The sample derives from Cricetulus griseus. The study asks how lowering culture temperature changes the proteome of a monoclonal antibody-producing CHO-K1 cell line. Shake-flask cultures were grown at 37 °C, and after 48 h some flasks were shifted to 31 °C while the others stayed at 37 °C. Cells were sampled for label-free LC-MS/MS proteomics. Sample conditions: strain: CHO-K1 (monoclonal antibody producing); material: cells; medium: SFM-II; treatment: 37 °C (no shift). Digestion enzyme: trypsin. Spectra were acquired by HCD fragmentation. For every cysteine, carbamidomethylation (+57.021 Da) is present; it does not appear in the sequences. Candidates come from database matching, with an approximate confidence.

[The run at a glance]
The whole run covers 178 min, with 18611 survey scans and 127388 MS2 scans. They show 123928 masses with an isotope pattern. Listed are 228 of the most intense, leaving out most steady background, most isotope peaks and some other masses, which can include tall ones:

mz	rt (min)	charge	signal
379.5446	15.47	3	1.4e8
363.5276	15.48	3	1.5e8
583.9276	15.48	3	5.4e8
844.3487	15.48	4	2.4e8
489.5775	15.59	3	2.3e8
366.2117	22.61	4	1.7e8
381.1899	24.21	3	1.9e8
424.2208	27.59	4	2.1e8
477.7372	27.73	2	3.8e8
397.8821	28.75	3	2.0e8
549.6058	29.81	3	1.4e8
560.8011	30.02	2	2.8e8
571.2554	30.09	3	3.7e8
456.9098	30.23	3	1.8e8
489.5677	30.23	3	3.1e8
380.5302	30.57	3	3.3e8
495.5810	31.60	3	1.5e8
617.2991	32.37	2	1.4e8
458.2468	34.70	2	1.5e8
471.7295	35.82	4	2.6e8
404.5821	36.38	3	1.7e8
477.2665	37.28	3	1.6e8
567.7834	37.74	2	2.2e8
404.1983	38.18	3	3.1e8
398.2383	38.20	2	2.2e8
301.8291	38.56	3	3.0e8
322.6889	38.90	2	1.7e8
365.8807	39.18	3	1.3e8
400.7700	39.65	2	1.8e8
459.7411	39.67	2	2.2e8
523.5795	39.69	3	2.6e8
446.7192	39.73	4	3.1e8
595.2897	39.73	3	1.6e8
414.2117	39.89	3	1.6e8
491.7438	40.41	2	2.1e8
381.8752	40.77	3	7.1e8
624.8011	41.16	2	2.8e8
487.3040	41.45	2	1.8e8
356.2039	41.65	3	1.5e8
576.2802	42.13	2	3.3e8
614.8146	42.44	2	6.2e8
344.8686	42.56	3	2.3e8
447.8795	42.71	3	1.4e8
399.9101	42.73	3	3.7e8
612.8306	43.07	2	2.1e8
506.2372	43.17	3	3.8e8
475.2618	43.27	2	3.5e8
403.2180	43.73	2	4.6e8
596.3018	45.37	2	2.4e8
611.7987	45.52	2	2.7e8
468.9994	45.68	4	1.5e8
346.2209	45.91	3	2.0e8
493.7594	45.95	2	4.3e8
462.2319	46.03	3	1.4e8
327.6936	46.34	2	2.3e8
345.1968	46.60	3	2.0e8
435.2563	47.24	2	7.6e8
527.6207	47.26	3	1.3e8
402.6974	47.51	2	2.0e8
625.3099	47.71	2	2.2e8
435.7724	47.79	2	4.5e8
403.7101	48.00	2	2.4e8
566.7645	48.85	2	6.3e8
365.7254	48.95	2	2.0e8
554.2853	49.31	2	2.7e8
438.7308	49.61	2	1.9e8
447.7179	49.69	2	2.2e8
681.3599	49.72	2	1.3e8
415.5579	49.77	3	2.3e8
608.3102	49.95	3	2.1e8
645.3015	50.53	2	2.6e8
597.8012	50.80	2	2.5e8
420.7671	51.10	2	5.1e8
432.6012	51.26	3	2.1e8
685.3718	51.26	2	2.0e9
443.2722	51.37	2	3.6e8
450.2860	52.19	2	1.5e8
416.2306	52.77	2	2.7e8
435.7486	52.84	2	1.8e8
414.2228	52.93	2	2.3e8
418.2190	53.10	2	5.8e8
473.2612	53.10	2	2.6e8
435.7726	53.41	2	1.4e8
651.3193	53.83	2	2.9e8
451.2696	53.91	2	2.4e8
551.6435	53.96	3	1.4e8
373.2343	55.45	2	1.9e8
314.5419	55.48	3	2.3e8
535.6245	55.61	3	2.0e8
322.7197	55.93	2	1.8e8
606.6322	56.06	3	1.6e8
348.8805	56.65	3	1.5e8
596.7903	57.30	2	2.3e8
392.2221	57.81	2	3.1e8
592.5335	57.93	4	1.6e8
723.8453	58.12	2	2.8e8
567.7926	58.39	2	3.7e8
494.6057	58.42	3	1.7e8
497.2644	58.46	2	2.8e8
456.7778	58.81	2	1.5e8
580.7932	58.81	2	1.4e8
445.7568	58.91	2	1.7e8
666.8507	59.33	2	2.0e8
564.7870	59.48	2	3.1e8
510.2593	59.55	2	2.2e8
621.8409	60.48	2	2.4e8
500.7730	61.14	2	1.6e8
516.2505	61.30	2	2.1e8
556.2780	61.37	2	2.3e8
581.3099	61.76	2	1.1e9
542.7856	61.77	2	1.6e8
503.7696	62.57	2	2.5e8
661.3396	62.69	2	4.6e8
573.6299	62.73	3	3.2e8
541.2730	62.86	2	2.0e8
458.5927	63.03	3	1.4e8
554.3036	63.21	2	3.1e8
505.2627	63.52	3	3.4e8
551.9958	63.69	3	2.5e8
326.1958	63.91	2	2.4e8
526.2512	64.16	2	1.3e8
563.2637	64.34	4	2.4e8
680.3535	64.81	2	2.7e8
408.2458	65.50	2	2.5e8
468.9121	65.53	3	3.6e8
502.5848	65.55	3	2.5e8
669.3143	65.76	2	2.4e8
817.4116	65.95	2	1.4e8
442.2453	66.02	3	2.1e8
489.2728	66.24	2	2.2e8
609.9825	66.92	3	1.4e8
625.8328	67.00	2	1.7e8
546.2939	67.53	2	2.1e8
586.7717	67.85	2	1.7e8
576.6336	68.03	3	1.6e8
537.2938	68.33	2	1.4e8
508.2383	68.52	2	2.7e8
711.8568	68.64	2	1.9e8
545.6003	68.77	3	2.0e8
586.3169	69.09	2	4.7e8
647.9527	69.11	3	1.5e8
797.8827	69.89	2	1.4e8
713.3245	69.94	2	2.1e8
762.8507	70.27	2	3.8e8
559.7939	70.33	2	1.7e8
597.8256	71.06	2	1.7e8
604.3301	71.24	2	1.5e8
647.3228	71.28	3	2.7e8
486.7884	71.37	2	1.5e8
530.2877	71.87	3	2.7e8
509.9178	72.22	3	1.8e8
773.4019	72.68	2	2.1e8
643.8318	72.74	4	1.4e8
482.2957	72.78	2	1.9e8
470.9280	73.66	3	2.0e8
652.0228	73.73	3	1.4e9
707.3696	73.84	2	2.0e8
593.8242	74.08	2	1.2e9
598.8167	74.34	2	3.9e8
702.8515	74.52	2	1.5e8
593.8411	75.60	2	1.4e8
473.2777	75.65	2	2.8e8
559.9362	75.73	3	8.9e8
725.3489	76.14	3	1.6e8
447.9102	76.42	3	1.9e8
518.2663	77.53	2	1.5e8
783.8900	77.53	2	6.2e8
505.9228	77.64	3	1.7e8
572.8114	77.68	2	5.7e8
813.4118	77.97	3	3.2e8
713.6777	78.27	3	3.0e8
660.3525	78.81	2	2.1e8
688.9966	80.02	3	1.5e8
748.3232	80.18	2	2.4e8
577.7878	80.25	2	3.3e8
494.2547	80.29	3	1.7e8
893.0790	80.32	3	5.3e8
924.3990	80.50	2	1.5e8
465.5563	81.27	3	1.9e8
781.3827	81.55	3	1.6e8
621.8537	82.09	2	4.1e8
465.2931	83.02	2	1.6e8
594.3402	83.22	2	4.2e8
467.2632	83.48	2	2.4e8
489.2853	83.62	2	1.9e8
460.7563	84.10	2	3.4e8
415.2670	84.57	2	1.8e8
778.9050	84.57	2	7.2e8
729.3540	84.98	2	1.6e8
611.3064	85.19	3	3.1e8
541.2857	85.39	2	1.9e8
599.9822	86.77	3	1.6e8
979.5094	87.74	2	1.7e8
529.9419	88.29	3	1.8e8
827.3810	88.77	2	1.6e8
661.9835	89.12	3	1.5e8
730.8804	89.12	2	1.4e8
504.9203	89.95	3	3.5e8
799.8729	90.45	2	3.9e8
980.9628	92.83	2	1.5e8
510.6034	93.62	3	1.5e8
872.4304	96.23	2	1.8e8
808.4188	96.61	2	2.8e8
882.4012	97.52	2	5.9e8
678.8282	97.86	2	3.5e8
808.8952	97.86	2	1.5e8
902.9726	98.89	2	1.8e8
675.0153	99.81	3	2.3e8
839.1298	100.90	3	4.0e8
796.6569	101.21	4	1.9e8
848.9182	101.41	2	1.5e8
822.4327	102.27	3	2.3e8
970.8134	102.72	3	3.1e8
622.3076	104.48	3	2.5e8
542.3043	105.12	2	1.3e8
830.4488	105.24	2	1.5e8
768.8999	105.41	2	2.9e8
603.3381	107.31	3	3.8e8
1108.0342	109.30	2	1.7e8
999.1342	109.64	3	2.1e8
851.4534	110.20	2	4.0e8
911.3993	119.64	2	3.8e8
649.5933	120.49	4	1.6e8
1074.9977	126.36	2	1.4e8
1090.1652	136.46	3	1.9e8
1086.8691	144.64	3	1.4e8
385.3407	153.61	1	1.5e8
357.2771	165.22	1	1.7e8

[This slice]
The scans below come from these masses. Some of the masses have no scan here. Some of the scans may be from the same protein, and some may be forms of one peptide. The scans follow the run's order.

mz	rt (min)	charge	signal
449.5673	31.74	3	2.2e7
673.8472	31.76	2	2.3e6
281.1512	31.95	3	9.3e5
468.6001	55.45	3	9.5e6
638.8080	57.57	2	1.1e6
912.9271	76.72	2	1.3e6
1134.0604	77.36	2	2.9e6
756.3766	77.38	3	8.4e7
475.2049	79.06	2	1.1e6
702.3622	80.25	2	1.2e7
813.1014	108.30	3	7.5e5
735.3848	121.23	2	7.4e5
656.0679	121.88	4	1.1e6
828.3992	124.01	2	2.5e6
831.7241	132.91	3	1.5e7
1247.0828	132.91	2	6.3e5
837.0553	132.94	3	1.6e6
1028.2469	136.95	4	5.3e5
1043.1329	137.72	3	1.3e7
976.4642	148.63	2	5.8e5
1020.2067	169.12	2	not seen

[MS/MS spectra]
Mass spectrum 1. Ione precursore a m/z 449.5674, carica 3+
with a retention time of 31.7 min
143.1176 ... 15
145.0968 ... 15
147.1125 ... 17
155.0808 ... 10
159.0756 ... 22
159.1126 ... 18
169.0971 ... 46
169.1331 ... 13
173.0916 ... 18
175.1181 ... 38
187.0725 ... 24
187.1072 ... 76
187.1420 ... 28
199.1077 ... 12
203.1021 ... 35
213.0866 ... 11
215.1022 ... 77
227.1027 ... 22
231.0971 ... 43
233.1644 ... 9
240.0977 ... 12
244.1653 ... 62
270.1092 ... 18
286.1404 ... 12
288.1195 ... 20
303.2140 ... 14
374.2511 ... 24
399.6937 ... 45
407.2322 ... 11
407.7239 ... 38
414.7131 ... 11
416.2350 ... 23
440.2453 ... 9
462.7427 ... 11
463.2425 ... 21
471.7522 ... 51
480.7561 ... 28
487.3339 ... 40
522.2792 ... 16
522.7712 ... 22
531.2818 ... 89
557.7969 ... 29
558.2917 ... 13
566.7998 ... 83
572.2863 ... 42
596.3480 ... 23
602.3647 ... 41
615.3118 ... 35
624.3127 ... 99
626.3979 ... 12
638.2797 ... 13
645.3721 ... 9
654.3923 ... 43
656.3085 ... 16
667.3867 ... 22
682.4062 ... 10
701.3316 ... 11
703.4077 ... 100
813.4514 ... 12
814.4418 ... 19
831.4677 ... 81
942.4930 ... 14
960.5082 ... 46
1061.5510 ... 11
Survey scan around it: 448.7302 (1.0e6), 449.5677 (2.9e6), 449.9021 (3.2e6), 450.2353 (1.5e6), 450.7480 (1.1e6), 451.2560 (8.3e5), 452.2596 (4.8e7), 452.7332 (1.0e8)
Assigned peaks: 175.1181 is y1, 303.2140 is y2, 374.2511 is y3, 487.3339 is y4, 602.3647 is y5, 703.4077 is y6, 831.4677 is y7, 416.2350 is y7++, 960.5082 is y8, 480.7561 is y8++, 1061.5510 is y9, 531.2818 is y9++, 566.7998 is y10++, 624.3127 is y11++, 215.1022 is b2, 286.1404 is b3, 813.4514 is y7-H2O, 814.4418 is y7-NH3, 407.2322 is y7-H2O++, 407.7239 is y7-NH3++, 942.4930 is y8-H2O, 471.7522 is y8-H2O++, 522.2792 is y9-H2O++, 522.7712 is y9-NH3++, 557.7969 is y10-H2O++, 558.2917 is y10-NH3++, 615.3118 is y11-H2O++, 187.1072 is a2, 145.0968 is internal-AT-CO, 155.0808 is internal-AT-H2O, 159.0756 is internal-DA-CO, 173.0916 is internal-AT, 187.0725 is internal-DA, 203.1021 is internal-TE-CO, 213.0866 is internal-TE-H2O, 231.0971 is internal-TE, 270.1092 is internal-DAT-H2O, 288.1195 is internal-DAT
Possible sequences:
#1 VDATEQTDLAKR, 99%
Source protein: Protein disulfide-isomerase (H671_8g19557, A0A061HWS2)

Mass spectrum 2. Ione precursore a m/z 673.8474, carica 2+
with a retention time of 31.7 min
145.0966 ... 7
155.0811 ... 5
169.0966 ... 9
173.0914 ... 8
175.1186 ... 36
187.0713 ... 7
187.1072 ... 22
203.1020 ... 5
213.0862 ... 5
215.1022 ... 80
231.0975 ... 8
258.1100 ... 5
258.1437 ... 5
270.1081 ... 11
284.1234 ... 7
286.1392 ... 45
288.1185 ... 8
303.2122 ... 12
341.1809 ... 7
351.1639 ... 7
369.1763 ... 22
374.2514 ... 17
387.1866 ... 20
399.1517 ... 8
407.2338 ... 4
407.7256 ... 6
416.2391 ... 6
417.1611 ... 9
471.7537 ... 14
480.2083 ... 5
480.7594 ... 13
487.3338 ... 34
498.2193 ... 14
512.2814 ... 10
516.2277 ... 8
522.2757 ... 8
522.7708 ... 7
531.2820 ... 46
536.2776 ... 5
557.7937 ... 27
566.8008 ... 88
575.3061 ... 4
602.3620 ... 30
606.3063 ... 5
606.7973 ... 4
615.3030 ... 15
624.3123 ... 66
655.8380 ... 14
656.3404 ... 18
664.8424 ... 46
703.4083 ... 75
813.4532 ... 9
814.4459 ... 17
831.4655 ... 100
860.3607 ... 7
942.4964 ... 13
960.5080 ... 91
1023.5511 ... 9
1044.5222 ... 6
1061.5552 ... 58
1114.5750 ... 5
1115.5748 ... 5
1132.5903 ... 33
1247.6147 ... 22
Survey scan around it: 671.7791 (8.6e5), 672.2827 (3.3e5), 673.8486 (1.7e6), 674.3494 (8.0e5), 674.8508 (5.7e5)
The same neutral mass as scan 1, at another charge and at about the same time. Recurring here: scan 1's y7, y7++, y8, y8++, y9, y9++, y10++ and y11++.
Assigned peaks: 175.1186 is y1, 303.2122 is y2, 374.2514 is y3, 487.3338 is y4, 602.3620 is y5, 703.4083 is y6, 831.4655 is y7, 416.2391 is y7++, 960.5080 is y8, 480.7594 is y8++, 1061.5552 is y9, 531.2820 is y9++, 1132.5903 is y10, 566.8008 is y10++, 1247.6147 is y11, 624.3123 is y11++, 215.1022 is b2, 286.1392 is b3, 387.1866 is b4, 516.2277 is b5, 860.3607 is b8, 813.4532 is y7-H2O, 814.4459 is y7-NH3, 407.2338 is y7-H2O++, 407.7256 is y7-NH3++, 942.4964 is y8-H2O, 471.7537 is y8-H2O++, 1044.5222 is y9-NH3, 522.2757 is y9-H2O++, 522.7708 is y9-NH3++, 1114.5750 is y10-H2O, 1115.5748 is y10-NH3, 557.7937 is y10-H2O++, 615.3030 is y11-H2O++, 369.1763 is b4-H2O, 498.2193 is b5-H2O, 187.1072 is a2, 258.1437 is a3, 664.8424 is parent-H2O++, 145.0966 is internal-AT-CO, 155.0811 is internal-AT-H2O, 173.0914 is internal-AT, 187.0713 is internal-DA, 203.1020 is internal-TE-CO, 213.0862 is internal-TE-H2O, 231.0975 is internal-TE, 258.1100 is internal-EQ, 270.1081 is internal-DAT-H2O, 288.1185 is internal-DAT, 417.1611 is internal-DATE
Possible sequences:
#1 VDATEQTDLAKR, 99%
Source protein: Protein disulfide-isomerase (H671_8g19557, A0A061HWS2)

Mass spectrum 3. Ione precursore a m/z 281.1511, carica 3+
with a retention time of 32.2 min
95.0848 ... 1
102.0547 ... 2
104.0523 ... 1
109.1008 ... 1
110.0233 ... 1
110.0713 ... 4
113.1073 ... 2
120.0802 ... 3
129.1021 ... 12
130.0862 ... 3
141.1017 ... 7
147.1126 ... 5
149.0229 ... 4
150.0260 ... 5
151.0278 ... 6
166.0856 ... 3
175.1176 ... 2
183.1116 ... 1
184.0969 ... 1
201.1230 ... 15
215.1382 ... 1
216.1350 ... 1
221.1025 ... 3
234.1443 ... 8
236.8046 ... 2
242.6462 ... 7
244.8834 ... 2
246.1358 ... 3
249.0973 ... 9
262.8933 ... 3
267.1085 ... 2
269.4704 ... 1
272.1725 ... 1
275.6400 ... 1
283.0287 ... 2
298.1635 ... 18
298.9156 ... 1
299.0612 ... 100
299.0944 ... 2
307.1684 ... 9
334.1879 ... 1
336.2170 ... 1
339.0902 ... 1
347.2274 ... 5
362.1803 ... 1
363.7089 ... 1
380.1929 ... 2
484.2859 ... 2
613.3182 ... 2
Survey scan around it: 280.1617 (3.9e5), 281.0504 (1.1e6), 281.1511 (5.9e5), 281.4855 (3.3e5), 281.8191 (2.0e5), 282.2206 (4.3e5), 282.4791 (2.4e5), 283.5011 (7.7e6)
Assigned peaks: 147.1126 is y1, 234.1443 is y2, 347.2274 is y3, 484.2859 is y4, 242.6462 is y4++, 307.1684 is y5++, 363.7089 is y6++, 129.1021 is y1-H2O, 130.0862 is y1-NH3, 216.1350 is y2-H2O, 298.1635 is y5-H2O++, 201.1230 is a2, 362.1803 is internal-LEH-H2O, 380.1929 is internal-LEH, 102.0547 is Imm-E, 110.0713 is Imm-H
Possible sequences:
#1 DLEHLSK, 99%
Source protein: Protein disulfide-isomerase (H671_8g19557, A0A061HWS2)

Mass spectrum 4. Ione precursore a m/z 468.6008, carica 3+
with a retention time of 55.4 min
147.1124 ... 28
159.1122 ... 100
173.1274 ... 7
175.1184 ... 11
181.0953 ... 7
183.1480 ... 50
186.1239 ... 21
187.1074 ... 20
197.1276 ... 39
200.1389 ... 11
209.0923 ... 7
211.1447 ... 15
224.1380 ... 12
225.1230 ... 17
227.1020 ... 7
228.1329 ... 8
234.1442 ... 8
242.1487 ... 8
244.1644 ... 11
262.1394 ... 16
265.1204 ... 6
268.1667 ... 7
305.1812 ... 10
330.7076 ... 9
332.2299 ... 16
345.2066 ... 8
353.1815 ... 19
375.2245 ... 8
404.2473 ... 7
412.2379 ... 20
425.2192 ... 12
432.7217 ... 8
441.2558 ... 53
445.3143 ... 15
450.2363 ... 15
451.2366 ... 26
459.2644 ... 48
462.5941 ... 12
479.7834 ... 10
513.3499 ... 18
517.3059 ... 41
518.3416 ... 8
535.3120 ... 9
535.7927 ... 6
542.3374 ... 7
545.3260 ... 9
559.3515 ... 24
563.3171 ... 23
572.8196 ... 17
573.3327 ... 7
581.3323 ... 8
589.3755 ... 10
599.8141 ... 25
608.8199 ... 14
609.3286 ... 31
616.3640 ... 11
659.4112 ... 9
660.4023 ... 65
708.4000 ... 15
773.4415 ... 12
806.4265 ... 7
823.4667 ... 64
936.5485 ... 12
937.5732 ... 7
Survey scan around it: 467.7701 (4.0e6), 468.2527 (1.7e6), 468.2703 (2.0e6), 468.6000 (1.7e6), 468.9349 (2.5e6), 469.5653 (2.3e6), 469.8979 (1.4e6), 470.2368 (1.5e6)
Assigned peaks: 147.1124 is y1, 332.2299 is y3, 445.3143 is y4, 559.3515 is y5, 660.4023 is y6, 330.7076 is y6++, 823.4667 is y7, 412.2379 is y7++, 936.5485 is y8, 517.3059 is y9++, 345.2066 is y9+++, 242.1487 is b2, 581.3323 is b5, 542.3374 is y5-NH3, 806.4265 is y7-NH3, 572.8196 is y10-H2O++, 224.1380 is b2-H2O, 225.1230 is b2-NH3, 353.1815 is b3-H2O, 450.2363 is b4-H2O, 563.3171 is b5-H2O, 462.5941 is parent-H2O+++
Possible sequences:
#1 QLEPIYTNLGKK, 99%
Source protein: Protein disulfide-isomerase (H671_8g19557, A0A061HWS2)

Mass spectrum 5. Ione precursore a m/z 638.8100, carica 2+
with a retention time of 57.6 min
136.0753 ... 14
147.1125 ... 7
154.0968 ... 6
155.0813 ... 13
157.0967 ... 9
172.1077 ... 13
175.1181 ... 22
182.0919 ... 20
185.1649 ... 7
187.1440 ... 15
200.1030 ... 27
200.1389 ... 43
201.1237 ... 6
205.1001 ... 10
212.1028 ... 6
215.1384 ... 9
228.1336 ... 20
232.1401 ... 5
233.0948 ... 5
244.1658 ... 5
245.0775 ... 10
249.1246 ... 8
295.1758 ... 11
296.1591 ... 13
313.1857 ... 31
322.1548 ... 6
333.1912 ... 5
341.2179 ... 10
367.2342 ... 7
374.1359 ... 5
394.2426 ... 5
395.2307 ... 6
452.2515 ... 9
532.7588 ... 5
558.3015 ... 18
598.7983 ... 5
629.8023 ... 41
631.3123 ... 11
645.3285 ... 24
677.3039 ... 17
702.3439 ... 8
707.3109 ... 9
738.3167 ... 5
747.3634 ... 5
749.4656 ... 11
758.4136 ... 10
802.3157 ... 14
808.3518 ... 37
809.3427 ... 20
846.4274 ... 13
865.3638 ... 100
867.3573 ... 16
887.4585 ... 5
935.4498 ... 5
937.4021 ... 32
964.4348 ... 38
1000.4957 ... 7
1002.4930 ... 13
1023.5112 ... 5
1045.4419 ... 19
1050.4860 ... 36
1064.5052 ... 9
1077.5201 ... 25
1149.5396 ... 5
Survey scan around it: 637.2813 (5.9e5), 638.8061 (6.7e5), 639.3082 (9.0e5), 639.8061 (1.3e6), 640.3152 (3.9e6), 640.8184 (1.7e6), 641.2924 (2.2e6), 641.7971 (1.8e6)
Assigned peaks: 175.1181 is y1, 677.3039 is y5, 808.3518 is y6, 865.3638 is y7, 964.4348 is y8, 1077.5201 is y9, 200.1030 is b2, 313.1857 is b3, 182.0919 is b2-H2O, 295.1758 is b3-H2O, 296.1591 is b3-NH3, 394.2426 is b4-H2O, 395.2307 is b4-NH3, 452.2515 is b5-NH3, 172.1077 is a2, 629.8023 is parent-H2O++, 157.0967 is internal-VG, 341.2179 is internal-ALVG
Possible sequences:
#1 QALVGMCVNER, 99%
Source protein: peptidylprolyl isomerase (Fkbp9, G3HMQ0)

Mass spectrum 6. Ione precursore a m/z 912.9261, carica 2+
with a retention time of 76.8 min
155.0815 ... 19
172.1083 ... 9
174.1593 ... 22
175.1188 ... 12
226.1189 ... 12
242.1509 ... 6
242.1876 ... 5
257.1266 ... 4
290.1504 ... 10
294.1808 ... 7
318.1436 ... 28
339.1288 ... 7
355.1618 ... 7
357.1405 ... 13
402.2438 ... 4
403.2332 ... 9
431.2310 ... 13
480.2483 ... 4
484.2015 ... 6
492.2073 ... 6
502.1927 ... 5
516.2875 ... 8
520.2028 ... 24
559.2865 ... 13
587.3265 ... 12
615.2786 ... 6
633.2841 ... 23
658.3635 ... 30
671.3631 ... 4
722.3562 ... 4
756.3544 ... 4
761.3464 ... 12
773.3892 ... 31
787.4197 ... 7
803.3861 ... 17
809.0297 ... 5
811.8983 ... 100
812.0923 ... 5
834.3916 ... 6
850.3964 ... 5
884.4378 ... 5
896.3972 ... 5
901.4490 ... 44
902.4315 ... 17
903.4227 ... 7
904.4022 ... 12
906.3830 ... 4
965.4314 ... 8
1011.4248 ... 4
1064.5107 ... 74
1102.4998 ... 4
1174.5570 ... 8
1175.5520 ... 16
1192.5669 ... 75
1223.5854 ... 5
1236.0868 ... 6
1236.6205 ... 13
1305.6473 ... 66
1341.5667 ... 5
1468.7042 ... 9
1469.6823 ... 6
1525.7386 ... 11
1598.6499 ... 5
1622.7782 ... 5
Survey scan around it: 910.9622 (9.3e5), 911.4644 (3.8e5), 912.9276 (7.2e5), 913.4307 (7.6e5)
Assigned peaks: 175.1188 is y1, 402.2438 is y3, 516.2875 is y4, 587.3265 is y5, 658.3635 is y6, 773.3892 is y7, 901.4490 is y8, 1064.5107 is y9, 1192.5669 is y10, 1305.6473 is y11, 1468.7042 is y12, 1525.7386 is y13, 1622.7782 is y14, 811.8983 is y14++, 357.1405 is b4, 520.2028 is b5, 633.2841 is b6, 761.3464 is b7, 756.3544 is y7-NH3, 1174.5570 is y10-H2O, 1175.5520 is y10-NH3, 803.3861 is y14-NH3++, 339.1288 is b4-H2O, 502.1927 is b5-H2O, 615.2786 is b6-H2O, 492.2073 is a5, 155.0815 is internal-PG, 242.1509 is internal-LQ, 318.1436 is internal-PGY, 431.2310 is internal-PGYL, 559.2865 is internal-PGYLQ
Possible sequences:
#1 SDPGYLQYQDAANNLR, 99%
Source protein: Protein disulfide-isomerase (H671_8g19557, A0A061HWS2)

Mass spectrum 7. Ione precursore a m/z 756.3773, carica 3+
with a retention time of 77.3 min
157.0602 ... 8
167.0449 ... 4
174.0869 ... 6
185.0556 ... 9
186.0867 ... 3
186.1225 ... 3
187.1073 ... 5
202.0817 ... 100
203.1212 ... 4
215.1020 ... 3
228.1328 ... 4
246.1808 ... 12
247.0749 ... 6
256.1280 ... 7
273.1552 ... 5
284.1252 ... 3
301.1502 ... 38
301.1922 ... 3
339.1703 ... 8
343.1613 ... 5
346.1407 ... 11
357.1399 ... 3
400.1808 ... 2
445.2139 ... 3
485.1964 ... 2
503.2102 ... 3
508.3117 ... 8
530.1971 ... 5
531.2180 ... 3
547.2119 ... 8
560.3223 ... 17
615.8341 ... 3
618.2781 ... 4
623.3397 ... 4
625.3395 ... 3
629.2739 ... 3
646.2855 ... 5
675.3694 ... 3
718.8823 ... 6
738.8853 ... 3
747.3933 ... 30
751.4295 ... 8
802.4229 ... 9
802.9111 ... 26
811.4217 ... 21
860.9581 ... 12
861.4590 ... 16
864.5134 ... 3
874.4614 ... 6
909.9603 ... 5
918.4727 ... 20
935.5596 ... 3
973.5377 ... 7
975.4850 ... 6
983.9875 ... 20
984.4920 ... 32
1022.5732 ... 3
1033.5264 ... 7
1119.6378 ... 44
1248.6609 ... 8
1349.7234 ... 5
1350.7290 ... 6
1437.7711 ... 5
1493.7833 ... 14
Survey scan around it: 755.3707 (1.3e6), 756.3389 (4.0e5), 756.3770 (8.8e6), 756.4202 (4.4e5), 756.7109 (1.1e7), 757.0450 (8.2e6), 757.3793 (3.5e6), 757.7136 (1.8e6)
Assigned peaks: 246.1808 is y2, 508.3117 is y4, 623.3397 is y5, 751.4295 is y6, 864.5134 is y7, 935.5596 is y8, 1022.5732 is y9, 1119.6378 is y10, 560.3223 is y10++, 1349.7234 is y12, 675.3694 is y12++, 718.8823 is y13++, 1493.7833 is y14, 747.3933 is y14++, 811.4217 is y15++, 860.9581 is y16++, 918.4727 is y17++, 983.9875 is y18++, 1033.5264 is y19++, 202.0817 is b2, 301.1502 is b3, 547.2119 is b5, 646.2855 is b6, 615.8341 is y11-H2O++, 738.8853 is y14-NH3++, 802.4229 is y15-H2O++, 802.9111 is y15-NH3++, 909.9603 is y17-NH3++, 975.4850 is y18-NH3++, 185.0556 is b2-NH3, 284.1252 is b3-NH3, 530.1971 is b5-NH3, 174.0869 is a2, 273.1552 is a3, 186.0867 is internal-QG, 187.1073 is internal-DV-CO, 215.1020 is internal-DV, 228.1328 is internal-VQ, 247.0749 is internal-MD, 256.1280 is internal-PSA, 343.1613 is internal-DVQ, 346.1407 is internal-VMD, 400.1808 is internal-DVQG, 445.2139 is internal-VMDV, 861.4590 is y16++ 13C, 984.4920 is y18++ 13C, 1350.7290 is y12 13C
Possible sequences:
#1 SNVMDVQGSTEPSAIKDYVVK, 99%
Source protein: Protein disulfide-isomerase (H671_8g19557, A0A061HWS2)

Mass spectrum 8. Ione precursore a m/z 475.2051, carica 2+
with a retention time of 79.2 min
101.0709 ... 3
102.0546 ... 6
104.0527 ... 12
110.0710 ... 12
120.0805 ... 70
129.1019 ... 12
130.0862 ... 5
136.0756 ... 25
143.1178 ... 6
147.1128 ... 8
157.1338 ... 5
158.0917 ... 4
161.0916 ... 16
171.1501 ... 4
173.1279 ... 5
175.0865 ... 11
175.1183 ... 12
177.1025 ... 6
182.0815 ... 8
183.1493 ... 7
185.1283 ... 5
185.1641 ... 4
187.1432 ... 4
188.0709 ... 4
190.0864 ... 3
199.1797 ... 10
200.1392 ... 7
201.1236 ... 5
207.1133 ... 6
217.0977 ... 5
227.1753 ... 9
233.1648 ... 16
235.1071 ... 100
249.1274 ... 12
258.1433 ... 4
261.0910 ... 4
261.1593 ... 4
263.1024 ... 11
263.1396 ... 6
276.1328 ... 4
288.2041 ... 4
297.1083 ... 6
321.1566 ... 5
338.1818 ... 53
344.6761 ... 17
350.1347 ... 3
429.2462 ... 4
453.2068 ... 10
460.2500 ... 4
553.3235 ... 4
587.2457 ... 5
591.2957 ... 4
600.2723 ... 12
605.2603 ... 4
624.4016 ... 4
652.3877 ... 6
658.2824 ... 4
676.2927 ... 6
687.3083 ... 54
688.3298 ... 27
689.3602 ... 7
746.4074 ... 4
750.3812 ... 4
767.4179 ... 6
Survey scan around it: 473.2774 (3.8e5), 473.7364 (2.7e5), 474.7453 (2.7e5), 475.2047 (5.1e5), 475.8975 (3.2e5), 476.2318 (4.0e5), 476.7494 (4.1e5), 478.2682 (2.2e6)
Assigned peaks: 175.1183 is y1, 338.1818 is y2, 453.2068 is y3, 600.2723 is y4, 687.3083 is y5, 263.1024 is b2, 350.1347 is b3, 158.0917 is y1-NH3, 321.1566 is y2-NH3, 235.1071 is a2, 120.0805 is Imm-F, 136.0756 is Imm-Y
Possible sequences:
#1 DFSFDYR, 95%
Source protein: Protein disulfide-isomerase (H671_8g19557, A0A061HWS2)

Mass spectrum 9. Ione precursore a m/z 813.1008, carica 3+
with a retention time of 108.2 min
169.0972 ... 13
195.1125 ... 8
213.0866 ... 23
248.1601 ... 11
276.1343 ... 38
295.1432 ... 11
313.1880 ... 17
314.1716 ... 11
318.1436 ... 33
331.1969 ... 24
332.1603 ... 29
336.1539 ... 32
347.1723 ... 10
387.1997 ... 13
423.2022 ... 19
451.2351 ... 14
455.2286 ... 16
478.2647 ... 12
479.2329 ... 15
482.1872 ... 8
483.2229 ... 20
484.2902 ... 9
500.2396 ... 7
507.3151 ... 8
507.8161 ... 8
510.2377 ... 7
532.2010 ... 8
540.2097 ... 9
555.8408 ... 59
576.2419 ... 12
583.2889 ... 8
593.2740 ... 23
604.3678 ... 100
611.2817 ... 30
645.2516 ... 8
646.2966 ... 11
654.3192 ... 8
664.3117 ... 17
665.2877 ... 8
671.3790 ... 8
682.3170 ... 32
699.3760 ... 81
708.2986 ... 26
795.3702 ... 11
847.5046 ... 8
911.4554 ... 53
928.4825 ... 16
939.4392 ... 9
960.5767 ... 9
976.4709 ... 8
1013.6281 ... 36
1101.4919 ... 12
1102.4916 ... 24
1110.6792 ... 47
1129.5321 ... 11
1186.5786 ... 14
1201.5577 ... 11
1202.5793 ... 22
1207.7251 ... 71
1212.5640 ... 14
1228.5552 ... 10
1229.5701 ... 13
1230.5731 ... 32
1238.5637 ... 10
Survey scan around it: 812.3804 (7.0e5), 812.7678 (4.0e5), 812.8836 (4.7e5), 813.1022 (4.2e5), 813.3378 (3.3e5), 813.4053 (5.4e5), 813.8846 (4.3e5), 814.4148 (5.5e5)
Assigned peaks: 248.1601 is y2, 1013.6281 is y9, 507.3151 is y9++, 1110.6792 is y10, 555.8408 is y10++, 1207.7251 is y11, 604.3678 is y11++, 484.2902 is b4, 699.3760 is b6, 911.4554 is b8, 1129.5321 is b9, 1230.5731 is b10, 664.3117 is b11++, 1212.5640 is b10-H2O, 671.3790 is a6, 1202.5793 is a10, 195.1125 is internal-PP, 213.0866 is internal-PD, 532.2010 is internal-PDW(diox)T, 507.8161 is y9++ 13C
Possible sequences:
#1 VREVSQPDW(diox)TPPPEVTLLLTK, 40%
#2 something else, 60%
Source protein: Protein disulfide-isomerase (H671_8g19557, A0A061HWS2), if the peptide is right

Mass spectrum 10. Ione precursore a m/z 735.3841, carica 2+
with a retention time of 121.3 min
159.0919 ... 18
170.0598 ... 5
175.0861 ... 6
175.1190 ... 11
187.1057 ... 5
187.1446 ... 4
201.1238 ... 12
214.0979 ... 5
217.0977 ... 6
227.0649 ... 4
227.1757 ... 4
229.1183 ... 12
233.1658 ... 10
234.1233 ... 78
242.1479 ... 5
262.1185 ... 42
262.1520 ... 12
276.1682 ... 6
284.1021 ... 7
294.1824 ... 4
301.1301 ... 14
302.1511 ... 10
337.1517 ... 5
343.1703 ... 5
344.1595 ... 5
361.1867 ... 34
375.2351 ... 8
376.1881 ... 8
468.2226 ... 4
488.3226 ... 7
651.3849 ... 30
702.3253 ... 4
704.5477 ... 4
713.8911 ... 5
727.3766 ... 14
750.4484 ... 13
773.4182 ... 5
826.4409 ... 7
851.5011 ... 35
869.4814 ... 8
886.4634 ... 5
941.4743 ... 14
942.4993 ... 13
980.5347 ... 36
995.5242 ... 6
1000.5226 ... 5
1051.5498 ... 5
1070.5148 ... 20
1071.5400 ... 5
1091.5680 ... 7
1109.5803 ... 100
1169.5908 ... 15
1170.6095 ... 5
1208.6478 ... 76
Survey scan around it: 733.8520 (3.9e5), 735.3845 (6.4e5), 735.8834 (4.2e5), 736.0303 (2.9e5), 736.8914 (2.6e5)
Assigned peaks: 175.1190 is y1, 262.1520 is y2, 375.2351 is y3, 488.3226 is y4, 651.3849 is y5, 750.4484 is y6, 851.5011 is y7, 980.5347 is y8, 1109.5803 is y9, 1208.6478 is y10, 262.1185 is b2, 361.1867 is b3, 1091.5680 is y9-H2O, 343.1703 is b3-H2O, 344.1595 is b3-NH3, 234.1233 is a2, 201.1238 is internal-TV, 227.1757 is internal-LL, 229.1183 is internal-VE, 376.1881 is internal-FVE
Possible sequences:
#1 NFVEETVYLLSR, 99%
Source protein: Vacuolar protein sorting-associated protein 41 homolog (Vps41, A0A8C2MLX3)

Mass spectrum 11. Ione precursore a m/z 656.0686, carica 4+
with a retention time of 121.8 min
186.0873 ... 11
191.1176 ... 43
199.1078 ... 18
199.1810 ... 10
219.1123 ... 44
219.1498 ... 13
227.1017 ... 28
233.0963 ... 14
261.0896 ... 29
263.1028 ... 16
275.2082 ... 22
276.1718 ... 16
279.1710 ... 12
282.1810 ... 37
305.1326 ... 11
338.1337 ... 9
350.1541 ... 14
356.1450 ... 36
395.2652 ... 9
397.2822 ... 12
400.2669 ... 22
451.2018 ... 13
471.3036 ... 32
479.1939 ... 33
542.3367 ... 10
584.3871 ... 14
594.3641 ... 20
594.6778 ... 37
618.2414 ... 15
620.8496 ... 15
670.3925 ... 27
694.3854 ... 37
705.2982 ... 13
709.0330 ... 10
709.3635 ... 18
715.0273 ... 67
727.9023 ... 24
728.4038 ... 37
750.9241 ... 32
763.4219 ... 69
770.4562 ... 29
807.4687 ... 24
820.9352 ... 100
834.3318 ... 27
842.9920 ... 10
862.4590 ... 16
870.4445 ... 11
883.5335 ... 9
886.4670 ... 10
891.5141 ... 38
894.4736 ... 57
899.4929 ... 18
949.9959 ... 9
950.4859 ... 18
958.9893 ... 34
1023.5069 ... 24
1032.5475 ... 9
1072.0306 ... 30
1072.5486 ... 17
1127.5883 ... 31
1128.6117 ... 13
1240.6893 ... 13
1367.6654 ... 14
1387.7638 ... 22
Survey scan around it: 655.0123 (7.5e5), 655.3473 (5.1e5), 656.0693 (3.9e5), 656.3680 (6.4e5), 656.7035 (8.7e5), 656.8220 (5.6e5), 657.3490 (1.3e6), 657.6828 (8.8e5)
Assigned peaks: 275.2082 is y2, 594.3641 is y5, 670.3925 is y11++, 727.9023 is y12++, 763.4219 is y13++, 820.9352 is y14++, 894.4736 is y15++, 958.9893 is y16++, 1023.5069 is y17++, 1072.0306 is y18++, 715.0273 is y18+++, 219.1123 is b2, 350.1541 is b3, 479.1939 is b4, 705.2982 is b6, 834.3318 is b7, 949.9959 is y16-H2O++, 950.4859 is y16-NH3++, 191.1176 is a2, 451.2018 is a4, 199.1078 is internal-EP-CO, 227.1017 is internal-EP, 233.0963 is internal-ME-CO, 261.0896 is internal-ME, 263.1028 is internal-FD, 276.1718 is internal-FK, 338.1337 is internal-EPE-H2O, 356.1450 is internal-EPE, 618.2414 is internal-PEEFD, 728.4038 is y12++ 13C
Possible sequences:
#1 FAMEPEEFDADTLREFVTAFKK, 99%
Source protein: Protein disulfide-isomerase (H671_8g19557, A0A061HWS2)

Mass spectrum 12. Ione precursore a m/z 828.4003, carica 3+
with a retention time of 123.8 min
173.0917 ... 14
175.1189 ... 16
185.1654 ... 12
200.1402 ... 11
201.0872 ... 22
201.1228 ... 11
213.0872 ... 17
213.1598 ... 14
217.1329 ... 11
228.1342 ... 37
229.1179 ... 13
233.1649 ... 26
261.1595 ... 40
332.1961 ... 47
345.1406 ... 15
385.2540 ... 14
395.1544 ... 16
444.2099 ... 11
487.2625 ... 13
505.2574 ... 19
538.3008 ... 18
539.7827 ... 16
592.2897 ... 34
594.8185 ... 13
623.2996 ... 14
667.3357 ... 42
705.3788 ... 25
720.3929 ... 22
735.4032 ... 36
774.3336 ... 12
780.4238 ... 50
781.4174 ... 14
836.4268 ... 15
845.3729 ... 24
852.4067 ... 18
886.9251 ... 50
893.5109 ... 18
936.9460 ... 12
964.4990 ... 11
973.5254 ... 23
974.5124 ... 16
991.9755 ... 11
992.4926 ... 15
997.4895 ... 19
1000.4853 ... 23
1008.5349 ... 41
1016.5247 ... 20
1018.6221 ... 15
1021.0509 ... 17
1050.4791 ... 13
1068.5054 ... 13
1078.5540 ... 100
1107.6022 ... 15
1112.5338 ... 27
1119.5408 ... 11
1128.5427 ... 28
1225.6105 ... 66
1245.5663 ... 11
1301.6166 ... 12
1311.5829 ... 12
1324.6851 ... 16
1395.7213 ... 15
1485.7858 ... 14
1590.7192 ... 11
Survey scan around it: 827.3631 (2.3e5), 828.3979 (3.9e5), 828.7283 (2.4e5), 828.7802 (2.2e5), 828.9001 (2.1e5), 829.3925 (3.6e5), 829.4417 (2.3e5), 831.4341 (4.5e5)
Assigned peaks: 175.1189 is y1, 538.3008 is y4, 667.3357 is y5, 780.4238 is y6, 893.5109 is y7, 1008.5349 is y8, 1107.6022 is y9, 1128.5427 is y18++, 228.1342 is b2, 1245.5663 is b10, 1590.7192 is b13, 852.4067 is b14++, 1119.5408 is y18-H2O++, 200.1402 is a2
Possible sequences:
#1 INWAMEDKQEMVDIIETVYR, 90%
Source protein: Thioredoxin-like protein (Txnl4a, A0A8C2M6G5)

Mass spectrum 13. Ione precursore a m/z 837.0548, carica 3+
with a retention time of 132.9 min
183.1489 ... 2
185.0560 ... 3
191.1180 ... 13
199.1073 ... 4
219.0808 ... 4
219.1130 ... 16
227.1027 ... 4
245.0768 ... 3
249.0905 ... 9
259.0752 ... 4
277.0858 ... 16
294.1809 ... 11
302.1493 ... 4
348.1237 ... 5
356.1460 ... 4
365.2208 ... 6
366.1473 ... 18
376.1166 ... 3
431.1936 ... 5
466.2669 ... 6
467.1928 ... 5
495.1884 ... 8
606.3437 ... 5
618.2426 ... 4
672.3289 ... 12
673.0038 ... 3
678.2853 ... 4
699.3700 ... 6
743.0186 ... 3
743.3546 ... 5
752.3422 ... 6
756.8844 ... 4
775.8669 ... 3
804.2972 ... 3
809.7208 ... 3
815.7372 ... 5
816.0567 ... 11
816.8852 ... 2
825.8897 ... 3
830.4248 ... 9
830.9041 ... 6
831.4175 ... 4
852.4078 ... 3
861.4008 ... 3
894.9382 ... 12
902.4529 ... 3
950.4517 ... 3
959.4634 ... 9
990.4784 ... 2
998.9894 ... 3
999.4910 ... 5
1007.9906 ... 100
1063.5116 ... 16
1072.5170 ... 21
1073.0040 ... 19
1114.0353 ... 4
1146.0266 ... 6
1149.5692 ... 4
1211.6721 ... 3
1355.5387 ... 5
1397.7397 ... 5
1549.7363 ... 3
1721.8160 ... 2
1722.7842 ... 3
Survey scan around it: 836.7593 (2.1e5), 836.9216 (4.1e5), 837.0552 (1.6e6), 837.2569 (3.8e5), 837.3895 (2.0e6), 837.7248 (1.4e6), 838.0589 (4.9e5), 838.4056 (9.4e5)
Assigned peaks: 294.1809 is y2, 365.2208 is y3, 466.2669 is y4, 1211.6721 is y10, 606.3437 is y10++, 1397.7397 is y12, 699.3700 is y12++, 756.8844 is y13++, 830.4248 is y14++, 894.9382 is y15++, 959.4634 is y16++, 1007.9906 is y17++, 1072.5170 is y18++, 1146.0266 is y19++, 219.1130 is b2, 366.1473 is b3, 495.1884 is b4, 950.4517 is y16-H2O++, 998.9894 is y17-H2O++, 999.4910 is y17-NH3++, 1063.5116 is y18-H2O++, 1114.0353 is y19-CH4SO++, 302.1493 is b3-CH4SO, 431.1936 is b4-CH4SO, 191.1180 is a2, 467.1928 is a4, 199.1073 is internal-EP-CO, 219.0808 is internal-AM(ox), 227.1027 is internal-EP, 249.0905 is internal-M(ox)E-CO, 259.0752 is internal-M(ox)E-H2O, 277.0858 is internal-M(ox)E, 348.1237 is internal-AM(ox)E, 356.1460 is internal-EPE, 618.2426 is internal-PEEFD
Possible sequences:
#1 FAM(ox)EPEEFDADTLREFVTAFK, 99%
Source protein: Protein disulfide-isomerase (H671_8g19557, A0A061HWS2)

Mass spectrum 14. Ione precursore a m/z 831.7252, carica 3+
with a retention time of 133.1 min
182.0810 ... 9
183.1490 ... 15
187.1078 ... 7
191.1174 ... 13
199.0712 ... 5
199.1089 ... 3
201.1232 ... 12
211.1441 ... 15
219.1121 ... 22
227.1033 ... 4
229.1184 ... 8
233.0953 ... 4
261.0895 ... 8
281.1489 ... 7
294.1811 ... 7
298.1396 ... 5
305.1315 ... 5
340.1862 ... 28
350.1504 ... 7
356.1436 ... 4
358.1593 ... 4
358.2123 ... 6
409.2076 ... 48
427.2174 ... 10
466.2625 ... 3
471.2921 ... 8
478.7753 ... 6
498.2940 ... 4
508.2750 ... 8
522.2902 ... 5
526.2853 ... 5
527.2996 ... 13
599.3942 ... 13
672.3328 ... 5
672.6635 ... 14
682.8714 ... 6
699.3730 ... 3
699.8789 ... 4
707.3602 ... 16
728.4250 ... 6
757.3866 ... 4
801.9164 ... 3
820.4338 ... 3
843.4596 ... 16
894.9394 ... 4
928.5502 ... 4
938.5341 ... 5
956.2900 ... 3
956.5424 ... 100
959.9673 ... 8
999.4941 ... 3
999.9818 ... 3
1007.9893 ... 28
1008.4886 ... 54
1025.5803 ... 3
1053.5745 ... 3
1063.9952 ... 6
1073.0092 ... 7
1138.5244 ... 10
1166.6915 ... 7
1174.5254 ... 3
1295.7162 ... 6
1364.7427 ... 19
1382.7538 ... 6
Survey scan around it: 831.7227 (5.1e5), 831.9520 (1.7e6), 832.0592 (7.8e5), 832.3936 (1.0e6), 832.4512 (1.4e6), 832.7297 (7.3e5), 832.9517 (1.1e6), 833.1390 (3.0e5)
Against scan 13, the neutral mass is about 15.99 Da lighter. Recurring here: scan 13's b2, y2, y4, y12++, y15++ and y17++. Moved by the same mass: scan 13's b3 to 350.1504.
Assigned peaks: 294.1811 is y2, 466.2625 is y4, 699.3730 is y12++, 894.9394 is y15++, 1007.9893 is y17++, 219.1121 is b2, 350.1504 is b3, 1063.9952 is y18-NH3++, 191.1174 is a2, 699.8789 is y12++ 13C, 1008.4886 is y17++ 13C
Possible sequences:
#1 FAMEPEEFDADTLREFVTAFK, 90%
Source protein: Protein disulfide-isomerase (H671_8g19557, A0A061HWS2)

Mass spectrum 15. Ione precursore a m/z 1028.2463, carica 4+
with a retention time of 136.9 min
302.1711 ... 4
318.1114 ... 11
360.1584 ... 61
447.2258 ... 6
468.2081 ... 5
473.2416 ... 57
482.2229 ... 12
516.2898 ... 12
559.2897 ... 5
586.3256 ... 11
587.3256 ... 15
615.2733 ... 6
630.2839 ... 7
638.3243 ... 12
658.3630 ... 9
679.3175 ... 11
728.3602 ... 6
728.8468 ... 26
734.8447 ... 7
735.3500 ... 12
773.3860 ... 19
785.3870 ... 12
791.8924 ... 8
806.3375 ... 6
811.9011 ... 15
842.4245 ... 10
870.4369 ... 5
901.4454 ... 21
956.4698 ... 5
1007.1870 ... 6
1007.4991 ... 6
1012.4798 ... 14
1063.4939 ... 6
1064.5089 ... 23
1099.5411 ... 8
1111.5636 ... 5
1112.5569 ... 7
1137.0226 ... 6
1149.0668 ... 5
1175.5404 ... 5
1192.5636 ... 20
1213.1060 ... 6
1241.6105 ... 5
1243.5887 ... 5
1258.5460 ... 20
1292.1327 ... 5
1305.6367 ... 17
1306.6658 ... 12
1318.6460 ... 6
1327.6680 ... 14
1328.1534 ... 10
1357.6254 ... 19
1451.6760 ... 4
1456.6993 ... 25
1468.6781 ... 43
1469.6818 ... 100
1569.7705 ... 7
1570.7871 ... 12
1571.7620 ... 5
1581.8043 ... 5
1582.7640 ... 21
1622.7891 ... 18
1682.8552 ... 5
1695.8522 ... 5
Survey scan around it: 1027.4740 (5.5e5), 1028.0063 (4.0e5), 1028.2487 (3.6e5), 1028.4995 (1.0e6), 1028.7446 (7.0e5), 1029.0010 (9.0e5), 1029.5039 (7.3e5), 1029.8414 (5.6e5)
Relative to scan 6, the neutral mass is about 2285.12 Da heavier. Shared peaks include scan 6's y6, y7, y8, y9, y10, y11, y14 and y14++.
Assigned peaks: 516.2898 is y4, 587.3256 is y5, 658.3630 is y6, 773.3860 is y7, 901.4454 is y8, 1064.5089 is y9, 1192.5636 is y10, 1305.6367 is y11, 1622.7891 is y14, 811.9011 is y14++, 468.2081 is b4, 615.2733 is b5, 728.3602 is b6, 1258.5460 is b11, 1357.6254 is b12, 679.3175 is b12++, 1456.6993 is b13, 728.8468 is b13++, 1569.7705 is b14, 785.3870 is b14++, 1682.8552 is b15, 870.4369 is b16++, 1175.5404 is y10-NH3, 1451.6760 is y12-NH3, 1318.6460 is y24-H2O++, 559.2897 is internal-PGYLQ, 1570.7871 is b14 13C
Possible sequences:
#1 (pyro)-QVQEFLKDGDDVVIIGVFQGDSDPGYLQYQDAANNLR, 99%
Source protein: Protein disulfide-isomerase (H671_8g19557, A0A061HWS2)

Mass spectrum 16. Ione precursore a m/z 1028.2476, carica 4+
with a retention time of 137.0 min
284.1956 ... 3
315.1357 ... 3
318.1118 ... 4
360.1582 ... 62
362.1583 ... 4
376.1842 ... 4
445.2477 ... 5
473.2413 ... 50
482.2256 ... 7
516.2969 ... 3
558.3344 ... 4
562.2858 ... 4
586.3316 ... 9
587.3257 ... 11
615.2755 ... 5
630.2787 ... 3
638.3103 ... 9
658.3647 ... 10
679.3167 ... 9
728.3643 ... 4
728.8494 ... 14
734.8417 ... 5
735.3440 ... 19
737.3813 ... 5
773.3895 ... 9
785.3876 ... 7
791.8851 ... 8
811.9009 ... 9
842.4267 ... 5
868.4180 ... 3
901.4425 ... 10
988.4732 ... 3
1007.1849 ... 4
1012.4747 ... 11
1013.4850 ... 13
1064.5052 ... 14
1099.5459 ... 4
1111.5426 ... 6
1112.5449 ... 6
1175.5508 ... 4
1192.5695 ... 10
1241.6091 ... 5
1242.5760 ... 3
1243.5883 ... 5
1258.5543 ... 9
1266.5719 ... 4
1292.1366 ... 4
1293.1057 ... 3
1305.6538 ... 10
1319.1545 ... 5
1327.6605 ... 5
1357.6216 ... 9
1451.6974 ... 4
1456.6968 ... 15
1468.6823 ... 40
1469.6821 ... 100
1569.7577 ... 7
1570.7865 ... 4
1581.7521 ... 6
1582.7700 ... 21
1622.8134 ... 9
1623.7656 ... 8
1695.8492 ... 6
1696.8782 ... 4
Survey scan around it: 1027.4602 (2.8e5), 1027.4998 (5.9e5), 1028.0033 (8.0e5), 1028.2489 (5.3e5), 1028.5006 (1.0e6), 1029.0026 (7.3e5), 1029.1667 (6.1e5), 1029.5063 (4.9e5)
The same precursor as scan 15 and at about the same time. Recurring here: that scan's y6, y7, y8, y9, y10, y11, y14 and y14++.
Assigned peaks: 516.2969 is y4, 587.3257 is y5, 658.3647 is y6, 773.3895 is y7, 901.4425 is y8, 1064.5052 is y9, 1192.5695 is y10, 1305.6538 is y11, 1622.8134 is y14, 811.9009 is y14++, 1327.6605 is y24++, 615.2755 is b5, 728.3643 is b6, 1258.5543 is b11, 1357.6216 is b12, 679.3167 is b12++, 1456.6968 is b13, 728.8494 is b13++, 1569.7577 is b14, 785.3876 is b14++, 1293.1057 is b24++, 1175.5508 is y10-NH3, 1451.6974 is y12-NH3, 1319.1545 is y24-NH3++, 284.1956 is internal-IIG
Possible sequences:
#1 (pyro)-QVQEFLKDGDDVVIIGVFQGDSDPGYLQYQDAANNLR, 90%
Source protein: Protein disulfide-isomerase (H671_8g19557, A0A061HWS2)

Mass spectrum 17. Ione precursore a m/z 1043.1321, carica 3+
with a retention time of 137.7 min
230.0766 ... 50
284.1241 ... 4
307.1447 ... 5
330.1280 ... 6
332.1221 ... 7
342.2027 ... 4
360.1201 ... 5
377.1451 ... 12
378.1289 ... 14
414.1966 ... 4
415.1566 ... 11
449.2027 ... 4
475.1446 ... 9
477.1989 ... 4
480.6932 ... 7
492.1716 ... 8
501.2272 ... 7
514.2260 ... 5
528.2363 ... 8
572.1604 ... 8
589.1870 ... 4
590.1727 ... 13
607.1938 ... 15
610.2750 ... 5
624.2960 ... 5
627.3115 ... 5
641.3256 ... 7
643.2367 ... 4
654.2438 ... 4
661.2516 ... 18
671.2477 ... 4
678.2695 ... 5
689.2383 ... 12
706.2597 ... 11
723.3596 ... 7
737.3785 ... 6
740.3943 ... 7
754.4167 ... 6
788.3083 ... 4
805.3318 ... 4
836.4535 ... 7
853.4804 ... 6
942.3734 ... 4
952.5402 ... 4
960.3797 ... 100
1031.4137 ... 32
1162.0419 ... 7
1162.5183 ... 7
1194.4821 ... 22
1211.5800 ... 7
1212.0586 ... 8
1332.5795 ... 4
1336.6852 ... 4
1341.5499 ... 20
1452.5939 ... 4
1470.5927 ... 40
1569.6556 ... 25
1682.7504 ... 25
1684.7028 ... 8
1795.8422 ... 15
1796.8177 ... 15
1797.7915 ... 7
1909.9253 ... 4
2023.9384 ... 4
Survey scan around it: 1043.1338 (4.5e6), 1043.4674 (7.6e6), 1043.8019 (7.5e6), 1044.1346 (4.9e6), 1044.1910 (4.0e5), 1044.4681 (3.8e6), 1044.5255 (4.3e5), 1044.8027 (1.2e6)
Assigned peaks: 307.1447 is y2, 501.2272 is y4, 661.2516 is y5, 960.3797 is y7, 480.6932 is y7++, 1031.4137 is y8, 1194.4821 is y9, 1341.5499 is y10, 1470.5927 is y11, 1569.6556 is y12, 1682.7504 is y13, 1795.8422 is y14, 2023.9384 is y16, 1162.0419 is y19++, 1211.5800 is y20++, 230.0766 is b2, 377.1451 is b3, 492.1716 is b4, 607.1938 is b5, 706.2597 is b6, 805.3318 is b7, 1332.5795 is b12, 1452.5939 is y11-H2O, 360.1201 is b3-NH3, 475.1446 is b4-NH3, 589.1870 is b5-H2O, 590.1727 is b5-NH3, 689.2383 is b6-NH3, 788.3083 is b7-NH3, 678.2695 is a6, 330.1280 is internal-DDV, 342.2027 is internal-DII, 378.1289 is internal-FDD, 414.1966 is internal-NADI, 415.1566 is internal-NNAD, 477.1989 is internal-FDDV, 654.2438 is internal-PW(ox)CGH
Possible sequences:
#1 DNFDDVVNNADIILVEFYAPW(ox)CGHCK, 60%
#2 DNFDDVVNNADIILVEFYAP(ox)WCGHCK, 15%
#3 something else, 25%
Source protein: Protein disulfide-isomerase (H671_8g19557, A0A061HWS2), if the peptide is right

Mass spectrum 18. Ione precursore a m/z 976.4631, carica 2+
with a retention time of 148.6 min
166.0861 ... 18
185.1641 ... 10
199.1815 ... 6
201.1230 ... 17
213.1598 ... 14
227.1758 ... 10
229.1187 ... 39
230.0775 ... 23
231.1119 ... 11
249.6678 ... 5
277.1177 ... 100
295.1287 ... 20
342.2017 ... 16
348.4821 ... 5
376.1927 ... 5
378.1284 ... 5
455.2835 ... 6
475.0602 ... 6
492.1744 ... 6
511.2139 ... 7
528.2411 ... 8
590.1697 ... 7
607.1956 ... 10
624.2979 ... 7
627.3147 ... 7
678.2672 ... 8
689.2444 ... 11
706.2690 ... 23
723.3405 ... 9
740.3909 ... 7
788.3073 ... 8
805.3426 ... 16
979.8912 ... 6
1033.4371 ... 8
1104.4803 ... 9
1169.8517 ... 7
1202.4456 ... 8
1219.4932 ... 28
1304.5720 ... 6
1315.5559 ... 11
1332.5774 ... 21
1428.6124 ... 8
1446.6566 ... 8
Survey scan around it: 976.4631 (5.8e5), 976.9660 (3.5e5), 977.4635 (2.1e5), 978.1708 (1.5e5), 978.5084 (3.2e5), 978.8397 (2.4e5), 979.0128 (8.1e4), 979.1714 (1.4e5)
Assigned peaks: 166.0861 is y1, 295.1287 is y2, 230.0775 is b2, 492.1744 is b4, 607.1956 is b5, 706.2690 is b6, 805.3426 is b7, 1033.4371 is b9, 1104.4803 is b10, 1219.4932 is b11, 1332.5774 is b12, 277.1177 is y2-H2O, 376.1927 is y3-H2O, 590.1697 is b5-NH3, 689.2444 is b6-NH3, 788.3073 is b7-NH3, 1202.4456 is b11-NH3, 1315.5559 is b12-NH3, 1428.6124 is b13-NH3, 1304.5720 is a12, 185.1641 is internal-LV-CO, 199.1815 is internal-II-CO, 201.1230 is internal-DI-CO, 213.1598 is internal-LV, 227.1758 is internal-II, 229.1187 is internal-DI, 342.2017 is internal-DII, 378.1284 is internal-FDD
Possible sequences:
#1 DNFDDVVNNADIILVEF, 98%
Source protein: Protein disulfide-isomerase (H671_8g19557, A0A061HWS2)

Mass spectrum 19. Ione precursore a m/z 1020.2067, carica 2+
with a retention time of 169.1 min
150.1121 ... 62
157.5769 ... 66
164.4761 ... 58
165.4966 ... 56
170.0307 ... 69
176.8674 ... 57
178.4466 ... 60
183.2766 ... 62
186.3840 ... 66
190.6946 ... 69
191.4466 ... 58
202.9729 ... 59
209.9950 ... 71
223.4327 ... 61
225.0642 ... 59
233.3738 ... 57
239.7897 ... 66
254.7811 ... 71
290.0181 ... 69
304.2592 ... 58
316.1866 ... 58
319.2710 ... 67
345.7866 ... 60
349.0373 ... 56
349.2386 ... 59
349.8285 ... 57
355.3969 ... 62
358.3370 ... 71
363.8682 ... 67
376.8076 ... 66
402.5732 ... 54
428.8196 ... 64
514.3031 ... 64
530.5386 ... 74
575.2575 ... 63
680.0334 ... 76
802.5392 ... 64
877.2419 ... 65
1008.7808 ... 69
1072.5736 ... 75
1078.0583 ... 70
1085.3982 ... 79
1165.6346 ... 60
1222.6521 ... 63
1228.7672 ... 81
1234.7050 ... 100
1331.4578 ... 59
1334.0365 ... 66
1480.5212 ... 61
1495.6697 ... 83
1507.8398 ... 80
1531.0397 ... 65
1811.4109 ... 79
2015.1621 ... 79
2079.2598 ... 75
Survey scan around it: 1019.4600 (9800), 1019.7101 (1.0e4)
Assigned peaks: no assignments
Possible sequences: unassigned

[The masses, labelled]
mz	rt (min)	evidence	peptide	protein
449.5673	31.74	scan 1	VDATEQTDLAKR	Protein disulfide-isomerase (A0A061HWS2)
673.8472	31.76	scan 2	VDATEQTDLAKR	Protein disulfide-isomerase (A0A061HWS2)
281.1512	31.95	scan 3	DLEHLSK	Protein disulfide-isomerase (A0A061HWS2)
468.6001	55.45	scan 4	QLEPIYTNLGKK	Protein disulfide-isomerase (A0A061HWS2)
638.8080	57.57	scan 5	QALVGMCVNER	Fkbp9
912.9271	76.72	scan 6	SDPGYLQYQDAANNLR	Protein disulfide-isomerase (A0A061HWS2)
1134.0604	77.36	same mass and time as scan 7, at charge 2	SNVMDVQGSTEPSAIKDYVVK	Protein disulfide-isomerase (A0A061HWS2)
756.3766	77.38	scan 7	SNVMDVQGSTEPSAIKDYVVK	Protein disulfide-isomerase (A0A061HWS2)
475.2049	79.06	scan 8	DFSFDYR	Protein disulfide-isomerase (A0A061HWS2)
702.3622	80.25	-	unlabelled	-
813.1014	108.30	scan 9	VREVSQPDW(diox)TPPPEVTLLLTK (only a guess)	Protein disulfide-isomerase (A0A061HWS2), if the peptide is right
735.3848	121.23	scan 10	NFVEETVYLLSR	Vps41
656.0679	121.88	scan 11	FAMEPEEFDADTLREFVTAFKK	Protein disulfide-isomerase (A0A061HWS2)
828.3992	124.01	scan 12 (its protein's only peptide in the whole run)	INWAMEDKQEMVDIIETVYR	Txnl4a (rests on one peptide)
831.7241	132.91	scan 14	FAMEPEEFDADTLREFVTAFK	Protein disulfide-isomerase (A0A061HWS2)
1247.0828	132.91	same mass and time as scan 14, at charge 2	FAMEPEEFDADTLREFVTAFK	Protein disulfide-isomerase (A0A061HWS2)
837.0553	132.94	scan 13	FAM(ox)EPEEFDADTLREFVTAFK	Protein disulfide-isomerase (A0A061HWS2)
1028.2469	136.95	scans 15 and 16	(pyro)-QVQEFLKDGDDVVIIGVFQGDSDPGYLQYQDAANNLR	Protein disulfide-isomerase (A0A061HWS2)
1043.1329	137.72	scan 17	DNFDDVVNNADIILVEFYAPW(ox)CGHCK (uncertain)	Protein disulfide-isomerase (A0A061HWS2), if the peptide is right
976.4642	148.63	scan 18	DNFDDVVNNADIILVEF	Protein disulfide-isomerase (A0A061HWS2)
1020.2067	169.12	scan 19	unlabelled	-

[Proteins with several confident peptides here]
- Scans 1, 2, 3, 4, 6, 7, 8, 11, 13, 14, 15, 16 and 18: 10 peptides of Protein disulfide-isomerase (H671_8g19557, A0A061HWS2). These scans cover residues 910-926, 960-971, 1020-1056, 1096-1116, 1147-1153, 1211-1232, 1285-1296 and 1348-1354 of its 1370 residues. Scans 9 and 17 may belong here too.